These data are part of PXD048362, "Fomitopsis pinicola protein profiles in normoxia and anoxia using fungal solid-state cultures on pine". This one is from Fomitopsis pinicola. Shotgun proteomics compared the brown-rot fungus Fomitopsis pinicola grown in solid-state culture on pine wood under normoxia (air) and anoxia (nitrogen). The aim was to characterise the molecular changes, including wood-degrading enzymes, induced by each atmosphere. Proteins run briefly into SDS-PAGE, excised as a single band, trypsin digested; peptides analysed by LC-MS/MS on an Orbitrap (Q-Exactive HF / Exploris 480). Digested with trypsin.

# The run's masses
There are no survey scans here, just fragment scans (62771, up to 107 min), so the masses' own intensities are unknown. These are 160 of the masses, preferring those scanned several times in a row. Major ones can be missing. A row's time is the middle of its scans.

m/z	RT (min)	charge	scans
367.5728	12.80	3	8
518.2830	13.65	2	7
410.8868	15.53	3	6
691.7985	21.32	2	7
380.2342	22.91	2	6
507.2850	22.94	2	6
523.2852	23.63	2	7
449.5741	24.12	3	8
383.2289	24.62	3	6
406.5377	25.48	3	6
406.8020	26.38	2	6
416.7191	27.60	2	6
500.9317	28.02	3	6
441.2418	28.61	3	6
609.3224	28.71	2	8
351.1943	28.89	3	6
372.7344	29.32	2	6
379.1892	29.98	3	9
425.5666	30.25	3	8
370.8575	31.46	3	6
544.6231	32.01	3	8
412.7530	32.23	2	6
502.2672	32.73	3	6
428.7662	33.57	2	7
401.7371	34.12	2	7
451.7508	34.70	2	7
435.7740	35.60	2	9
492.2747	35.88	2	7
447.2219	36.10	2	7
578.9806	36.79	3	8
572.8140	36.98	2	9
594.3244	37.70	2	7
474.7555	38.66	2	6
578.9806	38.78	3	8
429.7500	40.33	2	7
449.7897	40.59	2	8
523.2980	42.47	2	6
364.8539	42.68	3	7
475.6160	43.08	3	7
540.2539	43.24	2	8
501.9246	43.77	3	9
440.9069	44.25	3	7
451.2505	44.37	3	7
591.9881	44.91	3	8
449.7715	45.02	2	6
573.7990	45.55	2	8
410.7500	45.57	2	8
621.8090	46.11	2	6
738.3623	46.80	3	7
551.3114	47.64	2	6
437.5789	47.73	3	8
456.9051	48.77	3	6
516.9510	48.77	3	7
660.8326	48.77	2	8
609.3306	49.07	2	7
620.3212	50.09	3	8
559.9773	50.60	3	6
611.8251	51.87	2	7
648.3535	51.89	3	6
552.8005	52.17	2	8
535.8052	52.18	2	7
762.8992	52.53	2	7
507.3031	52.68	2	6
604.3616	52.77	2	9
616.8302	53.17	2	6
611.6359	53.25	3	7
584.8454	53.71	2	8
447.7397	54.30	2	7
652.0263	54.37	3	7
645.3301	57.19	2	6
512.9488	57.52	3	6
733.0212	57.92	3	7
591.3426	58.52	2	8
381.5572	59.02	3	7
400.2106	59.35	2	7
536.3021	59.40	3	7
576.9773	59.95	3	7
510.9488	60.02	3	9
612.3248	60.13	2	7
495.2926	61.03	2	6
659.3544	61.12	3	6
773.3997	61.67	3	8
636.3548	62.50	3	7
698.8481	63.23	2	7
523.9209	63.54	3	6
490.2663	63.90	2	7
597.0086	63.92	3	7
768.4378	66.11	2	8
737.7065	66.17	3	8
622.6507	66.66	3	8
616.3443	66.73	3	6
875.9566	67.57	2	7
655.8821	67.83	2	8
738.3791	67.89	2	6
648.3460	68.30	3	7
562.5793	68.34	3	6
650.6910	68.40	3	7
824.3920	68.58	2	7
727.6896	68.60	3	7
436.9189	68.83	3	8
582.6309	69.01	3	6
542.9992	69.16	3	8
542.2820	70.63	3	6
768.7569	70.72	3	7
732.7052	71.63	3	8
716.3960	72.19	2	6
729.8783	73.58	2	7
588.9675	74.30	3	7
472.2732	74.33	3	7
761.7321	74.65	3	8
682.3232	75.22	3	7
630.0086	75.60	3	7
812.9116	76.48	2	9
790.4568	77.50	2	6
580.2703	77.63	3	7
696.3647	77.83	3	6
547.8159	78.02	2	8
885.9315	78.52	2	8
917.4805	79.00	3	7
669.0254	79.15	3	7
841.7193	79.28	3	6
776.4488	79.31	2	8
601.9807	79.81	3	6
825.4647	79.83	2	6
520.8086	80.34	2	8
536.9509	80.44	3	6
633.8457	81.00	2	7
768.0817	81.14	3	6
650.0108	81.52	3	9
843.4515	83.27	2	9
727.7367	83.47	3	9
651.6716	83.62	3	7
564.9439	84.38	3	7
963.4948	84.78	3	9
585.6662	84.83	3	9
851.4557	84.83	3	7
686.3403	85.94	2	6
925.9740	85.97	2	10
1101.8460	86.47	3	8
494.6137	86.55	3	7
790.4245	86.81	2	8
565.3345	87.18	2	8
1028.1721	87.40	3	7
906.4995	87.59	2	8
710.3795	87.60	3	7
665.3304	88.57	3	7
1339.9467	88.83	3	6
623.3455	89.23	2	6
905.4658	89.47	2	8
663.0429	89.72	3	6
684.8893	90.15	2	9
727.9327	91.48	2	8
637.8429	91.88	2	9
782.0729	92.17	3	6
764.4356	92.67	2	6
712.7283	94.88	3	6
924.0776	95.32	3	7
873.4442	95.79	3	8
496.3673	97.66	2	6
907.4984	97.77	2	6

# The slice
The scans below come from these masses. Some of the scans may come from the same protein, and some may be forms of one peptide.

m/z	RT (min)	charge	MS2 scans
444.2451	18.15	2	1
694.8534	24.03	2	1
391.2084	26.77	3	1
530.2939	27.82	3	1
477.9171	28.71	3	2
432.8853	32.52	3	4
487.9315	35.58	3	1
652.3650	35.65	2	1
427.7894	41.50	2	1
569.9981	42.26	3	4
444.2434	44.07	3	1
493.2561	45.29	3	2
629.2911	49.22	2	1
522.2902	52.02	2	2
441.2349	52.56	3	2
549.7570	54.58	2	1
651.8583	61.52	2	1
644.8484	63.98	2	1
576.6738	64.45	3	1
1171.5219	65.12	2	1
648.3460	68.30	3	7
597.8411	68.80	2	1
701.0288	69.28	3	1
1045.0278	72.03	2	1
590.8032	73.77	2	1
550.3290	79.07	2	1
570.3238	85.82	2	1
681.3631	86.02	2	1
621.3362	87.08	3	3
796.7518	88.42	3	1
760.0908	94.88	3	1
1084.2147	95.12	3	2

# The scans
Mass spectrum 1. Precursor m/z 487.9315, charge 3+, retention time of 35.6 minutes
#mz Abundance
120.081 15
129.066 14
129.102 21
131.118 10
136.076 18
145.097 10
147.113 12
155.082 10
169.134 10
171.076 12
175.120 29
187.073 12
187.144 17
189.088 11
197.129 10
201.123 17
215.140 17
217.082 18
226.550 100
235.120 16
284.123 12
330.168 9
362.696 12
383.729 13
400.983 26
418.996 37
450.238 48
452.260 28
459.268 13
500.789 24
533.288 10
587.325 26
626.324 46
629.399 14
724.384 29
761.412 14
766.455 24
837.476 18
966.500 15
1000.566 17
Assignments:
y1 +R: 175.120
y4 +NGL: 459.268
y5 +Q: 587.325
y6 +H: 724.384
y6++: 362.696
y7 +I: 837.476
y8 +E: 966.500
y9++ +V: 533.288
y11++ +GE: 626.324
y12+++ +P: 450.238
PGE internal: 284.123
Peptide: LPGEVEIHQNGLR
Est. probability: 99%
Protein: FACT complex subunit (FOMPIDRAFT_1163429, S8FPE1, Fomitopsis schrenkii)

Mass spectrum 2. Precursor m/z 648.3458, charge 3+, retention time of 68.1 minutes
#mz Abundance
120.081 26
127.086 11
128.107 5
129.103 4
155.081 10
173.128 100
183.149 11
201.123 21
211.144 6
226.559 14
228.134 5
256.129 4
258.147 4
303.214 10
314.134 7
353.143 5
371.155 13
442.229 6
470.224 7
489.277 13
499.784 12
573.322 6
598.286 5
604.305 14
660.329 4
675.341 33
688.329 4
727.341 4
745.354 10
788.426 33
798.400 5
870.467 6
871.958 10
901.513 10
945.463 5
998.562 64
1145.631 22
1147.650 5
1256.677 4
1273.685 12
Assignments:
y2 +RK: 303.214
y5 +EQD: 675.341
y6 +L: 788.426
y1-H2O: 129.103
y15-NH3++: 870.467
Peptide: GEIALRLAESDLEQDRK
Est. probability: 60%
Protein: Cell morphogenesis protein (DAEQUDRAFT_764653, A0A165R9V9, Daedalea quercina), if the peptide is right

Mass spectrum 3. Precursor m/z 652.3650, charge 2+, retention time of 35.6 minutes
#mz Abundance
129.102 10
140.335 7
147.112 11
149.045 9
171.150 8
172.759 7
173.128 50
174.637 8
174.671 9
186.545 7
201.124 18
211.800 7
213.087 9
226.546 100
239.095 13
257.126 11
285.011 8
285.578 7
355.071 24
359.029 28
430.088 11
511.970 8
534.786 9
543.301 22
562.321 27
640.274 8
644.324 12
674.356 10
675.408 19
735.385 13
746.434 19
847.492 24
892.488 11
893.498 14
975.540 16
Assignments:
y1 +K: 147.112
y5: 562.321
y6 +I: 675.408
y7 +A: 746.434
y8 +T: 847.492
y9 +Q: 975.540
b2 +SL: 201.124
y1-H2O: 129.102
y10-H2O++: 543.301
a2: 173.128
Peptide: SLQQTAISTNIK
Est. probability: 99%
Protein: Hydantoinase B/oxoprolinase domain-containing protein (FOMPIDRAFT_1057657, S8G3D3, Fomitopsis schrenkii)

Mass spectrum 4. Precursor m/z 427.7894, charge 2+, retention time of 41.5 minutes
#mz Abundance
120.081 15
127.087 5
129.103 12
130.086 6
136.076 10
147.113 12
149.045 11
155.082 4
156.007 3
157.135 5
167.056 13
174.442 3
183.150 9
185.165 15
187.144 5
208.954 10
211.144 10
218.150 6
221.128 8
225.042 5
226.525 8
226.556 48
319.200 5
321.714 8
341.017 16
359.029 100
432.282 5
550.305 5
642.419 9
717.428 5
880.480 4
Assignments:
y1 +K: 147.113
y2 +A: 218.150
y3 +T: 319.200
y4 +I: 432.282
y6 +PI: 642.419
y6++: 321.714
y1-H2O: 129.103
y1-NH3: 130.086
a2: 185.165
Peptide: IVPIITAK
Est. probability: 99%
Protein: Translation initiation factor eIF2B subunit epsilon (DAEQUDRAFT_345405, A0A165PHG2, Daedalea quercina)

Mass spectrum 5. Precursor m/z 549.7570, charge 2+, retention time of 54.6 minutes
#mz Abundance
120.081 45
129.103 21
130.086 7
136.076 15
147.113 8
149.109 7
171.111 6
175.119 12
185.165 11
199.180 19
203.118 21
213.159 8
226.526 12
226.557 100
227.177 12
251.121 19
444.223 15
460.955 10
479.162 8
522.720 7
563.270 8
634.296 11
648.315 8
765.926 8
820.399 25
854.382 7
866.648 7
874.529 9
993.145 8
Assignments:
y1 +R: 175.119
y5: 563.270
y6 +A: 634.296
y8 +SV: 820.399
a2: 251.121
imm(F): 120.081
Peptide: FMSVAEAMGR
Est. probability: 85%
Protein: Hydantoinase B/oxoprolinase domain-containing protein (FOMPIDRAFT_1057657, S8G3D3, Fomitopsis schrenkii)

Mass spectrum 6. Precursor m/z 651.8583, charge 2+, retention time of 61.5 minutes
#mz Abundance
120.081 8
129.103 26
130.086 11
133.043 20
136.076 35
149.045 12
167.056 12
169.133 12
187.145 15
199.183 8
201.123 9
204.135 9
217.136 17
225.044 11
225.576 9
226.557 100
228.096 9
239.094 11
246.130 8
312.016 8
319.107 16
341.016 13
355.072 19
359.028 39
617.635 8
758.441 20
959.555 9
Assignments:
y2 +GK: 204.135
y8: 758.441
b3 +TGC[+57.0215]: 319.107
y1-H2O: 129.103
y1-NH3: 130.086
imm(C(cam)): 133.043
Peptide: TGC[+57.0215]LIADGVVLGK
Est. probability: 85%
Protein: Translation initiation factor eIF2B subunit epsilon (DAEQUDRAFT_345405, A0A165PHG2, Daedalea quercina)

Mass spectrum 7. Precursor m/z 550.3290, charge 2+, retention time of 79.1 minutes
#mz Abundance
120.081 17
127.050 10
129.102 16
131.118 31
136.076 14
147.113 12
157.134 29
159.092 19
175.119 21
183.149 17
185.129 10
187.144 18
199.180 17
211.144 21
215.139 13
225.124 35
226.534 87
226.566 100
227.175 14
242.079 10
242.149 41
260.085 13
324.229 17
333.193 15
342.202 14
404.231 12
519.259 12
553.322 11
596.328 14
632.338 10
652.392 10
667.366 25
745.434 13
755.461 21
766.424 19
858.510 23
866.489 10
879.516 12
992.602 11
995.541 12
Assignments:
y1 +K: 147.113
y2 +W: 333.193
y3 +A: 404.231
y4 +D: 519.259
y5 +L: 632.338
y6 +I: 745.434
y7 +I: 858.510
b2 +LQ: 242.149
y1-H2O: 129.102
b2-NH3: 225.124
ILD internal: 342.202
imm(W): 159.092
Peptide: LQIILDAWK
Est. probability: 99%
Protein: FACT complex subunit (FOMPIDRAFT_1163429, S8FPE1, Fomitopsis schrenkii)
Another precursor seems to contribute: GSDLAPILLVAGLHNR [z=3] - y1 175.119, y5 596.328, y6 667.366, y8 879.516, y9 992.602

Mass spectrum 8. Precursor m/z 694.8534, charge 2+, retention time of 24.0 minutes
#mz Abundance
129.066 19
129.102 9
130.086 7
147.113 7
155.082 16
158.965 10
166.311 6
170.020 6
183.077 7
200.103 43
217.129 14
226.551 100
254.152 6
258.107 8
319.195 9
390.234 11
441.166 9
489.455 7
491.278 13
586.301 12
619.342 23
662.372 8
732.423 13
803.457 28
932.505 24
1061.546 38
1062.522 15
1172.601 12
Assignments:
y1 +K: 147.113
y3 +TA: 319.195
y4 +A: 390.234
y5 +T: 491.278
y6 +Q: 619.342
y7 +I: 732.423
y8 +A: 803.457
y9 +E: 932.505
y10 +E: 1061.546
b2 +GA: 129.066
b3 +A: 200.103
y1-H2O: 129.102
y1-NH3: 130.086
y11-H2O++: 586.301
QE internal: 258.107
Peptide: GAAQEEAIQTATAK
Est. probability: 99%
Protein: FACT complex subunit (FOMPIDRAFT_1163429, S8FPE1, Fomitopsis schrenkii)

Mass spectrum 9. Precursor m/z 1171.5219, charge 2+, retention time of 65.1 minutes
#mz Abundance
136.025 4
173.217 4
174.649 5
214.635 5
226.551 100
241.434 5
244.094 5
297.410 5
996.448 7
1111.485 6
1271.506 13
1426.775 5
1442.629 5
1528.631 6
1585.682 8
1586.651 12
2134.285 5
Assignments:
y9: 996.448
y10 +D: 1111.485
y11 +C[+57.0215]: 1271.506
y14 +SAV: 1528.631
y15 +G: 1585.682
Peptide: VTINEAEGSAVC[+57.0215]DFAGTGC[+57.0215]EVR
Est. probability: 60%
Protein: Hydantoinase B/oxoprolinase domain-containing protein (FOMPIDRAFT_1057657, S8G3D3, Fomitopsis schrenkii), if the peptide is right

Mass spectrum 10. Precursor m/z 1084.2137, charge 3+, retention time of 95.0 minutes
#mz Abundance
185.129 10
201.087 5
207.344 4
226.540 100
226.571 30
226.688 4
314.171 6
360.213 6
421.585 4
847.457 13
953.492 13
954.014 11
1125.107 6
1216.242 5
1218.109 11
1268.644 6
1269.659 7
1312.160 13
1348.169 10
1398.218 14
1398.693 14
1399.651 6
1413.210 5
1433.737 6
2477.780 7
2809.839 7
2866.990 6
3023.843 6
Assignments:
y14++: 847.457
y16++ +PD: 953.492
y21++: 1218.109
y22++ +T: 1268.644
y23++ +S: 1312.160
b2 +IA: 185.129
b3 +E: 314.171
Peptide: IAEAATASTGETLEPDIPFRELSFEGVPFR
Est. probability: 90%
Protein: FACT complex subunit (FOMPIDRAFT_1163429, S8FPE1, Fomitopsis schrenkii)

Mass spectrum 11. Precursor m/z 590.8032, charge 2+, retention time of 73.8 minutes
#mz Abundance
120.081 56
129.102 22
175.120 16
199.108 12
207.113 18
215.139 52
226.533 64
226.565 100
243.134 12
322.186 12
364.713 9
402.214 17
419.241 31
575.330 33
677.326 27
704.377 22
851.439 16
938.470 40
Assignments:
y1 +R: 175.120
y2 +F: 322.186
y3 +P: 419.241
y5 +GV: 575.330
y6 +E: 704.377
y7 +F: 851.439
y8 +S: 938.470
b2 +EL: 243.134
y3-NH3: 402.214
a2: 215.139
imm(F): 120.081
Peptide: ELSFEGVPFR
Est. probability: 99%
Protein: FACT complex subunit (FOMPIDRAFT_1163429, S8FPE1, Fomitopsis schrenkii)

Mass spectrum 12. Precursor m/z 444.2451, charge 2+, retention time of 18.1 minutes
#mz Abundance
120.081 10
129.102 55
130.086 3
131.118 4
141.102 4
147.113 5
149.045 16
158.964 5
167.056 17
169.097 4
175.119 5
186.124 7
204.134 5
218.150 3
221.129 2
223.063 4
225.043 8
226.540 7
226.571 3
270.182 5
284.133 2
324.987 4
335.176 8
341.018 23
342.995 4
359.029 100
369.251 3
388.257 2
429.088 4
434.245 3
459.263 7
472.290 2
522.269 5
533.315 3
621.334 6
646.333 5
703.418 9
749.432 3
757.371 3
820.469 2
Assignments:
y1 +K: 147.113
y2 +A: 218.150
y4 +GL: 388.257
y6 +EE: 646.333
y1-H2O: 129.102
y1-NH3: 130.086
y7-NH3: 757.371
Peptide: LQEEGLAK
Est. probability: 90%
Protein: FACT complex subunit (FOMPIDRAFT_1163429, S8FPE1, Fomitopsis schrenkii)
Another precursor seems to contribute: GKGIVVMGK [z=2] - b2 186.124, y2 204.134, y3 335.176, y4 434.245, y5 533.315, y7 703.418

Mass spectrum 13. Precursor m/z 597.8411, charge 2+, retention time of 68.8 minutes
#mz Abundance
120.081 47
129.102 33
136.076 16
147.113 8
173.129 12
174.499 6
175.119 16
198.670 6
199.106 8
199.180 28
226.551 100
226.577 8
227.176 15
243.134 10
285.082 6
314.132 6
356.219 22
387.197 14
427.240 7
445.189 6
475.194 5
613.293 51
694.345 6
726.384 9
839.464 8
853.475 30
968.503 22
Assignments:
y1 +R: 175.119
y3 +PD: 387.197
y5 +PE: 613.293
y6 +L: 726.384
y7 +L: 839.464
y8 +E: 968.503
b2 +LI: 227.176
b3 +E: 356.219
a2: 199.180
Peptide: LIELLPEPDR
Est. probability: 99%
Protein: Aminopeptidase P N-terminal domain-containing protein (FOMPIDRAFT_1122645, S8E5N1, Fomitopsis schrenkii)

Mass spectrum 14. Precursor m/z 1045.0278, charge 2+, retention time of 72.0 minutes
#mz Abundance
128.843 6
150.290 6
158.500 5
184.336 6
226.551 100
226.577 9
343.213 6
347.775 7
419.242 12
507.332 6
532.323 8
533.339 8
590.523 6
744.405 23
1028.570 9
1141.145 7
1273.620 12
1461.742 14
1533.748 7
Assignments:
y3 +PFR: 419.242
y4 +I: 532.323
y6 +PD: 744.405
y11: 1273.620
y13 +ST: 1461.742
Peptide: IAEAATASTGETLEPDIPFR
Est. probability: 90%
Protein: FACT complex subunit (FOMPIDRAFT_1163429, S8FPE1, Fomitopsis schrenkii)

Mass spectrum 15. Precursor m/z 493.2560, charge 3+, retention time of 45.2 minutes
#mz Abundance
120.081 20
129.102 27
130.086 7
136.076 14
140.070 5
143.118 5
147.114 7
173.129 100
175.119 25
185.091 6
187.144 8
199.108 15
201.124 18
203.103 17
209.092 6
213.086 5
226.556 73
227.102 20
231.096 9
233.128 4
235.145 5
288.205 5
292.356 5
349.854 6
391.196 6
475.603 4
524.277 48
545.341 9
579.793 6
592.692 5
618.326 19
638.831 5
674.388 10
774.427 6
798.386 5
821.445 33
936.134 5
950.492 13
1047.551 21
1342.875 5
Assignments:
y1 +R: 175.119
y4 +ELK: 545.341
y5 +E: 674.388
y6 +F: 821.445
y7 +E: 950.492
y8 +P: 1047.551
y8++: 524.277
b2 +SL: 201.124
y9-H2O++: 579.793
a2: 173.129
EP-CO internal: 199.108
TE-CO internal: 203.103
EP-H2O internal: 209.092
TE-H2O internal: 213.086
EP internal: 227.102
TE internal: 231.096
imm(F): 120.081
Peptide: SLTEPEFEELKR
Est. probability: 99%
Protein: DNA replication licensing factor MCM6 (FOMPIDRAFT_149360, S8FBV0, Fomitopsis schrenkii)

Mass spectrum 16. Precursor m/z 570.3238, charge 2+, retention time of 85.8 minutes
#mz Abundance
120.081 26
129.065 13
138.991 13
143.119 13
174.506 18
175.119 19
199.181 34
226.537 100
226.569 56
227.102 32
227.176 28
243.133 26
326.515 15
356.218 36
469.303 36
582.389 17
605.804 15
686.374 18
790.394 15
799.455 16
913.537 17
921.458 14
Assignments: -
Peptide: no reliable match

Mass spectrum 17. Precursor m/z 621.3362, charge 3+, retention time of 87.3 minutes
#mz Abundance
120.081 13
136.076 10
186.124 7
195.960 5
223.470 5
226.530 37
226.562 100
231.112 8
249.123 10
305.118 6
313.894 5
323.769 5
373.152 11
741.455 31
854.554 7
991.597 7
Assignments:
y7: 741.455
y8 +L: 854.554
y9 +H: 991.597
b3-H2O: 373.152
a2: 249.123
imm(F): 120.081
imm(Y): 136.076
Peptide: EFNVAFYHLPLVSGIR
Est. probability: 60%
Protein: DNA replication licensing factor MCM6 (FOMPIDRAFT_149360, S8FBV0, Fomitopsis schrenkii), if the peptide is right

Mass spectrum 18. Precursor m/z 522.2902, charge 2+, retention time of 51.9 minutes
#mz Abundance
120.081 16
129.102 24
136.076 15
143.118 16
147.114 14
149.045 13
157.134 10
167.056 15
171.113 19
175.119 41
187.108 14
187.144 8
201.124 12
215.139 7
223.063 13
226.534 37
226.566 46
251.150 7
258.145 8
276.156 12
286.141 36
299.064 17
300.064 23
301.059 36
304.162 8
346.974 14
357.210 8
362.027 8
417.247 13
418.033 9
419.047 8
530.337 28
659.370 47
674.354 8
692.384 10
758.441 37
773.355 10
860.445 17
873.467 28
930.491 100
Assignments:
y1 +R: 175.119
y2 +E: 304.162
y3 +L: 417.247
y5 +EI: 659.370
y6 +V: 758.441
y7 +D: 873.467
y8 +G: 930.491
b2 +IG: 171.113
b3 +D: 286.141
a2: 143.118
a3: 258.145
Peptide: IGDVEILER
Est. probability: 99%
Protein: Hydantoinase B/oxoprolinase domain-containing protein (FOMPIDRAFT_1057657, S8G3D3, Fomitopsis schrenkii)

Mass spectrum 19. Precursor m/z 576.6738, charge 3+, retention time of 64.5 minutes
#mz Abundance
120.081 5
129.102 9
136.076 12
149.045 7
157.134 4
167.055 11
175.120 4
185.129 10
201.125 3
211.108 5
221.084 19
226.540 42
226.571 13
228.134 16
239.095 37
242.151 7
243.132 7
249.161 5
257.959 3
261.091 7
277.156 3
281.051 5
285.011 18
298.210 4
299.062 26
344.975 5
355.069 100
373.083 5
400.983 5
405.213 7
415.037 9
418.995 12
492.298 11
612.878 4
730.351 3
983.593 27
Assignments:
y9: 983.593
y9++: 492.298
y12++ +GAL: 612.878
b2 +VQ: 228.134
y1-H2O: 129.102
b2-NH3: 211.108
imm(Y): 136.076
Peptide: VQYLGALPGAIKEQLK
Est. probability: 60%
Protein: Aminopeptidase P N-terminal domain-containing protein (FOMPIDRAFT_1122645, S8E5N1, Fomitopsis schrenkii), if the peptide is right

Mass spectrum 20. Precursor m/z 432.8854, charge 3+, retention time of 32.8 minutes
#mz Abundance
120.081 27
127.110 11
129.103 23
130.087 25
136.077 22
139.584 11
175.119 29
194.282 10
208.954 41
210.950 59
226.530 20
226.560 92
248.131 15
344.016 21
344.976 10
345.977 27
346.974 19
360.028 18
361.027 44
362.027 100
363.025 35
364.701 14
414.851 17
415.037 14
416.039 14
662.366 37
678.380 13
Assignments: -
Peptide: unassigned

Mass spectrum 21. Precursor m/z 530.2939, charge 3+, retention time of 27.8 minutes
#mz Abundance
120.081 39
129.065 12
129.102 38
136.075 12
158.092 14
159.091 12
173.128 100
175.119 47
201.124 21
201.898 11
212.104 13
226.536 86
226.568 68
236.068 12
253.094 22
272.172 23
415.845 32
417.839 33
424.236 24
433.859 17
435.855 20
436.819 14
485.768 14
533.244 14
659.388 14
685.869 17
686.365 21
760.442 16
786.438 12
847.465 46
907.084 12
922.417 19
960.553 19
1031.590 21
Relative to scan 3, the neutral mass is about 285.14 Da heavier. The peaks in common include scan 3's b2. Shifted by that mass: scan 3's y5 to 847.465 (y7 here), y6 to 960.553 (y8 here), y7 to 1031.590 (y9 here).
Assignments:
y1 +R: 175.119
y5: 659.388
y6 +T: 760.442
y7 +S: 847.465
y7++: 424.236
y8 +I: 960.553
y9 +A: 1031.590
b2 +SL: 201.124
y1-NH3: 158.092
y12-H2O++: 685.869
y12-NH3++: 686.365
a2: 173.128
Peptide: SLQQTAISTNIKER
Est. probability: 99%
Protein: Hydantoinase B/oxoprolinase domain-containing protein (FOMPIDRAFT_1057657, S8G3D3, Fomitopsis schrenkii)

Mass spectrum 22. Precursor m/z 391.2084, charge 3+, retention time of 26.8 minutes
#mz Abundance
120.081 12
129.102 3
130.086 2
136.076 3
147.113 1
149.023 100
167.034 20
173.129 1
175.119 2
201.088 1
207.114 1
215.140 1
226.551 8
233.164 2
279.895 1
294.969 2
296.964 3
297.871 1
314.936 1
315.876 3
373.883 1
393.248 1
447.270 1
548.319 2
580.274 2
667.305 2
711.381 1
Assignments:
y1 +R: 175.119
y4 +SGK: 447.270
y5 +T: 548.319
y6 +Y: 711.381
a2: 233.164
imm(F): 120.081
imm(Y): 136.076
Peptide: FLEAYTSGKR
Est. probability: 90%
Protein: FACT complex subunit (FOMPIDRAFT_1163429, S8FPE1, Fomitopsis schrenkii)

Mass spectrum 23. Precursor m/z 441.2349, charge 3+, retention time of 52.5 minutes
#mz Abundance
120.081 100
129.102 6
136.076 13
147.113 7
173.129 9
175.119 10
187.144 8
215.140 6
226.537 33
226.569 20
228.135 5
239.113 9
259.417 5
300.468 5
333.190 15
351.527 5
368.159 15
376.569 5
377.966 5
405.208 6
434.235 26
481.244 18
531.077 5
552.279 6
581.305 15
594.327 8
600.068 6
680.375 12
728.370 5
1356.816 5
Assignments:
y1 +R: 175.119
y3 +AS: 333.190
y4 +T: 434.235
y5 +F: 581.305
y6 +F: 728.370
b2 +TH: 239.113
b3 +E: 368.159
b4 +I: 481.244
b5 +I: 594.327
imm(F): 120.081
Peptide: THEIIFFTASR
Est. probability: 99%
Protein: Hydantoinase B/oxoprolinase domain-containing protein (FOMPIDRAFT_1057657, S8G3D3, Fomitopsis schrenkii)

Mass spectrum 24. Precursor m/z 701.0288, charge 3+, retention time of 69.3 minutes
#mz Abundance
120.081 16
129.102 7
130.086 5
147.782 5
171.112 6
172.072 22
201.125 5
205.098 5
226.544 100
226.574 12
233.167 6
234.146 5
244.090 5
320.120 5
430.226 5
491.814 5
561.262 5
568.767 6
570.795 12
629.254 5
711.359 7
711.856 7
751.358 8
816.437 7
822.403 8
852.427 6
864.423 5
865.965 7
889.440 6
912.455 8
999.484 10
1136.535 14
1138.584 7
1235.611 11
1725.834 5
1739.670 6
Assignments:
y4: 629.254
y7 +AVI: 912.455
y8 +S: 999.484
y9 +H: 1136.535
y9++: 568.767
y10 +V: 1235.611
y12++ +SV: 711.359
y14++ +PI: 816.437
b2 +GN: 172.072
b17-H2O++: 889.440
y12++ isotope: 711.856
Peptide: GNLNAPISVVHSAVIYC[+57.0215]MR
Est. probability: 90%
Protein: Hydantoinase B/oxoprolinase domain-containing protein (FOMPIDRAFT_1057657, S8G3D3, Fomitopsis schrenkii)

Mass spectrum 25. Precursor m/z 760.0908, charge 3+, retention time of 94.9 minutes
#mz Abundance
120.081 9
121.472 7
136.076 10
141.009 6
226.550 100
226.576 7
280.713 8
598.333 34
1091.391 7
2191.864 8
Assignments:
y10++: 598.333
imm(F): 120.081
Peptide: LLEAEVANLELSISMFEKLK picked at isotope +1
Est. probability: 45%
Protein: valine--tRNA ligase (DAEQUDRAFT_729015, A0A165NZN4, Daedalea quercina), if the peptide is right

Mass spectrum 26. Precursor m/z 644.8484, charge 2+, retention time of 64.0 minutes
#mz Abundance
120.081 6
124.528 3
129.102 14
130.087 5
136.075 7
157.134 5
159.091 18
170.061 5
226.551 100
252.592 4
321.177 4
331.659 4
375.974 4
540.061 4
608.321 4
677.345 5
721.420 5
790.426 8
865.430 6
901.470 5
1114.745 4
Assignments:
y3 +SSK: 321.177
y6 +QID: 677.345
y7 +L: 790.426
y1-H2O: 129.102
y1-NH3: 130.087
y8-NH3: 901.470
a2: 157.134
imm(W): 159.091
Peptide: IAWQLQIDSSK
Est. probability: 90%
Protein: DNA replication licensing factor MCM6 (FOMPIDRAFT_149360, S8FBV0, Fomitopsis schrenkii)

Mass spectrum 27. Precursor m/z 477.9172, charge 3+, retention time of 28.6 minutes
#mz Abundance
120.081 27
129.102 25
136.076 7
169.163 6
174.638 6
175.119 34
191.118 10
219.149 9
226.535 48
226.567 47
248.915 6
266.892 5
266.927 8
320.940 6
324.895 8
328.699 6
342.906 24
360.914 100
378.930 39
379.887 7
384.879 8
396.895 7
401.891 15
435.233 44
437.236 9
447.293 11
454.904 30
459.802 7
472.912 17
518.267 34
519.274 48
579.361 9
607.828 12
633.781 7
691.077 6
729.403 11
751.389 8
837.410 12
Assignments: -
Peptide: unassigned

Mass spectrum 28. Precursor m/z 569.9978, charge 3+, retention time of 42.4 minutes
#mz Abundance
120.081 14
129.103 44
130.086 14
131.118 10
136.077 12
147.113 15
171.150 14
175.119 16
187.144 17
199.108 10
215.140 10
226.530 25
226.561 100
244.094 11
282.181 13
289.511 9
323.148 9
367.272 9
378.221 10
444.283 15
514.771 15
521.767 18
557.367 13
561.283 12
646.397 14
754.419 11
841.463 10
Assignments: -
Peptide: none found

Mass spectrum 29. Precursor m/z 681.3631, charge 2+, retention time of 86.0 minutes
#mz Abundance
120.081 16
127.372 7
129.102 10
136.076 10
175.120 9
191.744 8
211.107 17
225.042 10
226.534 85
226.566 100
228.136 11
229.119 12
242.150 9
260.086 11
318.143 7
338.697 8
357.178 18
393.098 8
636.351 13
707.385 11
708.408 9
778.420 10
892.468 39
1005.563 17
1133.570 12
Assignments:
y1 +R: 175.120
y5: 636.351
y6 +A: 707.385
y7 +A: 778.420
y8 +N: 892.468
y9 +L: 1005.563
b2 +[+42.0106]-SV: 229.119
b3 +Q: 357.178
b2-H2O: 211.107
imm(F): 120.081
Peptide: [+42.0106]-SVQLNAALFNSR
Est. probability: 99%
Protein: FACT complex subunit (FOMPIDRAFT_1163429, S8FPE1, Fomitopsis schrenkii)

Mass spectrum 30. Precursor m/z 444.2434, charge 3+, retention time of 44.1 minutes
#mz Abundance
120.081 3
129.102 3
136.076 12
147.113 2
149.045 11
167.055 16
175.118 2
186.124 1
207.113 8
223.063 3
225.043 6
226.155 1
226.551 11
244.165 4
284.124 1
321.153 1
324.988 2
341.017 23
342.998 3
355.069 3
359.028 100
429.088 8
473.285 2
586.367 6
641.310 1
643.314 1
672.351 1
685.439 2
Assignments:
y1 +K: 147.113
y2 +P: 244.165
y1-H2O: 129.102
y2-H2O: 226.155
a2: 207.113
imm(F): 120.081
imm(Y): 136.076
Peptide: AYPSATFHVLPK
Est. probability: 60%
Protein: Aminopeptidase P N-terminal domain-containing protein (FOMPIDRAFT_1122645, S8E5N1, Fomitopsis schrenkii), if the peptide is right

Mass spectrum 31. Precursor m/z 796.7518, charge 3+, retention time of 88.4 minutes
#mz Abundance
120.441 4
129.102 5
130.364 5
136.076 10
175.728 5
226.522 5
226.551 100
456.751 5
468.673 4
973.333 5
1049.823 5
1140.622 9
Assignments:
b9++: 456.751
b11 +ID: 1140.622
y1-H2O: 129.102
imm(Y): 136.076
Peptide: RAGTNVLEAIDYLDDGSPIQLK
Est. probability: 60%
Protein: Hydantoinase B/oxoprolinase domain-containing protein (FOMPIDRAFT_1057657, S8G3D3, Fomitopsis schrenkii), if the peptide is right

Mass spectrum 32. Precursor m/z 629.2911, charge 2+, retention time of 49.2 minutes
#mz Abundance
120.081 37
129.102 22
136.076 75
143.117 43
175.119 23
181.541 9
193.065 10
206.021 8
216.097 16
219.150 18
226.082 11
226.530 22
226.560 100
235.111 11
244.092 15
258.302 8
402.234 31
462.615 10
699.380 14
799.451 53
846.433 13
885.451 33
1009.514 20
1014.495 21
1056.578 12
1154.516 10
Assignments:
y1 +R: 175.119
y5: 699.380
y7 +GE: 885.451
y8 +E: 1014.495
b2 +NE: 244.092
b2-H2O: 226.082
a2: 216.097
imm(F): 120.081
imm(Y): 136.076
Peptide: NEEGEFTYLR
Est. probability: 90%
Protein: FACT complex subunit (FOMPIDRAFT_1163429, S8FPE1, Fomitopsis schrenkii)

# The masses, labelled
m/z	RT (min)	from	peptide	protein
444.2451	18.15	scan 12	LQEEGLAK	FACT complex subunit (S8FPE1)
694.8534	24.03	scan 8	GAAQEEAIQTATAK	FACT complex subunit (S8FPE1)
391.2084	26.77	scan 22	FLEAYTSGKR	FACT complex subunit (S8FPE1)
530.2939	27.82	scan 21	SLQQTAISTNIKER	Hydantoinase B/oxoprolinase domain-containing protein (S8G3D3)
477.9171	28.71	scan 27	not assigned	-
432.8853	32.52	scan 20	not assigned	-
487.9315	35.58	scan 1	LPGEVEIHQNGLR	FACT complex subunit (S8FPE1)
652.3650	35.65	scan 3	SLQQTAISTNIK	Hydantoinase B/oxoprolinase domain-containing protein (S8G3D3)
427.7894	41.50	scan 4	IVPIITAK	Translation initiation factor eIF2B subunit epsilon (A0A165PHG2)
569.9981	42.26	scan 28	not assigned	-
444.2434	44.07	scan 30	AYPSATFHVLPK (uncertain)	Aminopeptidase P N-terminal domain-containing protein (S8E5N1), if the peptide is right
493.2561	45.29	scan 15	SLTEPEFEELKR	DNA replication licensing factor MCM6 (S8FBV0)
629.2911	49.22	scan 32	NEEGEFTYLR	FACT complex subunit (S8FPE1)
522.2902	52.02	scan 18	IGDVEILER	Hydantoinase B/oxoprolinase domain-containing protein (S8G3D3)
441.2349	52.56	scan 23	THEIIFFTASR	Hydantoinase B/oxoprolinase domain-containing protein (S8G3D3)
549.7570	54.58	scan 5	FMSVAEAMGR	Hydantoinase B/oxoprolinase domain-containing protein (S8G3D3)
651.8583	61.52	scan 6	TGC[+57.0215]LIADGVVLGK	Translation initiation factor eIF2B subunit epsilon (A0A165PHG2)
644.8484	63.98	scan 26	IAWQLQIDSSK	DNA replication licensing factor MCM6 (S8FBV0)
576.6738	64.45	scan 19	VQYLGALPGAIKEQLK (uncertain)	Aminopeptidase P N-terminal domain-containing protein (S8E5N1), if the peptide is right
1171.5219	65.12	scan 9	VTINEAEGSAVC[+57.0215]DFAGTGC[+57.0215]EVR (uncertain)	Hydantoinase B/oxoprolinase domain-containing protein (S8G3D3), if the peptide is right
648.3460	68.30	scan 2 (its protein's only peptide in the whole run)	GEIALRLAESDLEQDRK (uncertain)	Cell morphogenesis protein (A0A165R9V9), if the peptide is right (rests on one peptide)
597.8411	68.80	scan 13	LIELLPEPDR	Aminopeptidase P N-terminal domain-containing protein (S8E5N1)
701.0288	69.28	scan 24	GNLNAPISVVHSAVIYC[+57.0215]MR	Hydantoinase B/oxoprolinase domain-containing protein (S8G3D3)
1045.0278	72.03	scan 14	IAEAATASTGETLEPDIPFR	FACT complex subunit (S8FPE1)
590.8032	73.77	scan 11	ELSFEGVPFR	FACT complex subunit (S8FPE1)
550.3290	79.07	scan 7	LQIILDAWK	FACT complex subunit (S8FPE1)
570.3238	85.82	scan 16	not assigned	-
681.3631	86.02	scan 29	[+42.0106]-SVQLNAALFNSR	FACT complex subunit (S8FPE1)
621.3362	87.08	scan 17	EFNVAFYHLPLVSGIR (uncertain)	DNA replication licensing factor MCM6 (S8FBV0), if the peptide is right
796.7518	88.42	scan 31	RAGTNVLEAIDYLDDGSPIQLK (uncertain)	Hydantoinase B/oxoprolinase domain-containing protein (S8G3D3), if the peptide is right
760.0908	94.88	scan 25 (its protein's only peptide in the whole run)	LLEAEVANLELSISMFEKLK picked at isotope +1 (only a guess)	valine--tRNA ligase (A0A165NZN4), if the peptide is right (rests on one peptide)
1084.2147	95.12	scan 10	IAEAATASTGETLEPDIPFRELSFEGVPFR	FACT complex subunit (S8FPE1)

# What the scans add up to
- Scans 1, 7, 8, 10, 11, 12, 14, 22, 29 and 32: 10 peptides of FACT complex subunit (FOMPIDRAFT_1163429, S8FPE1, Fomitopsis schrenkii). These scans cover residues 2-22, 123-132, 490-503, 515-522, 590-599, 696-708 and 812-841 of its 1089 residues.
- Scans 3, 5, 18, 21, 23 and 24: 6 peptides of Hydantoinase B/oxoprolinase domain-containing protein (FOMPIDRAFT_1057657, S8G3D3, Fomitopsis schrenkii). These scans cover residues 26-49, 124-134, 300-318 and 433-441 of its 594 residues. Scans 9 and 31 may belong here too.
- Scans 4 and 6: 2 peptides of Translation initiation factor eIF2B subunit epsilon (DAEQUDRAFT_345405, A0A165PHG2, Daedalea quercina). These scans cover residues 97-104 and 406-418 of its 803 residues.
- Scans 15 and 26: 2 peptides of DNA replication licensing factor MCM6 (FOMPIDRAFT_149360, S8FBV0, Fomitopsis schrenkii). These scans cover residues 289-299 and 438-449 of its 980 residues. Scan 17 may belong here too.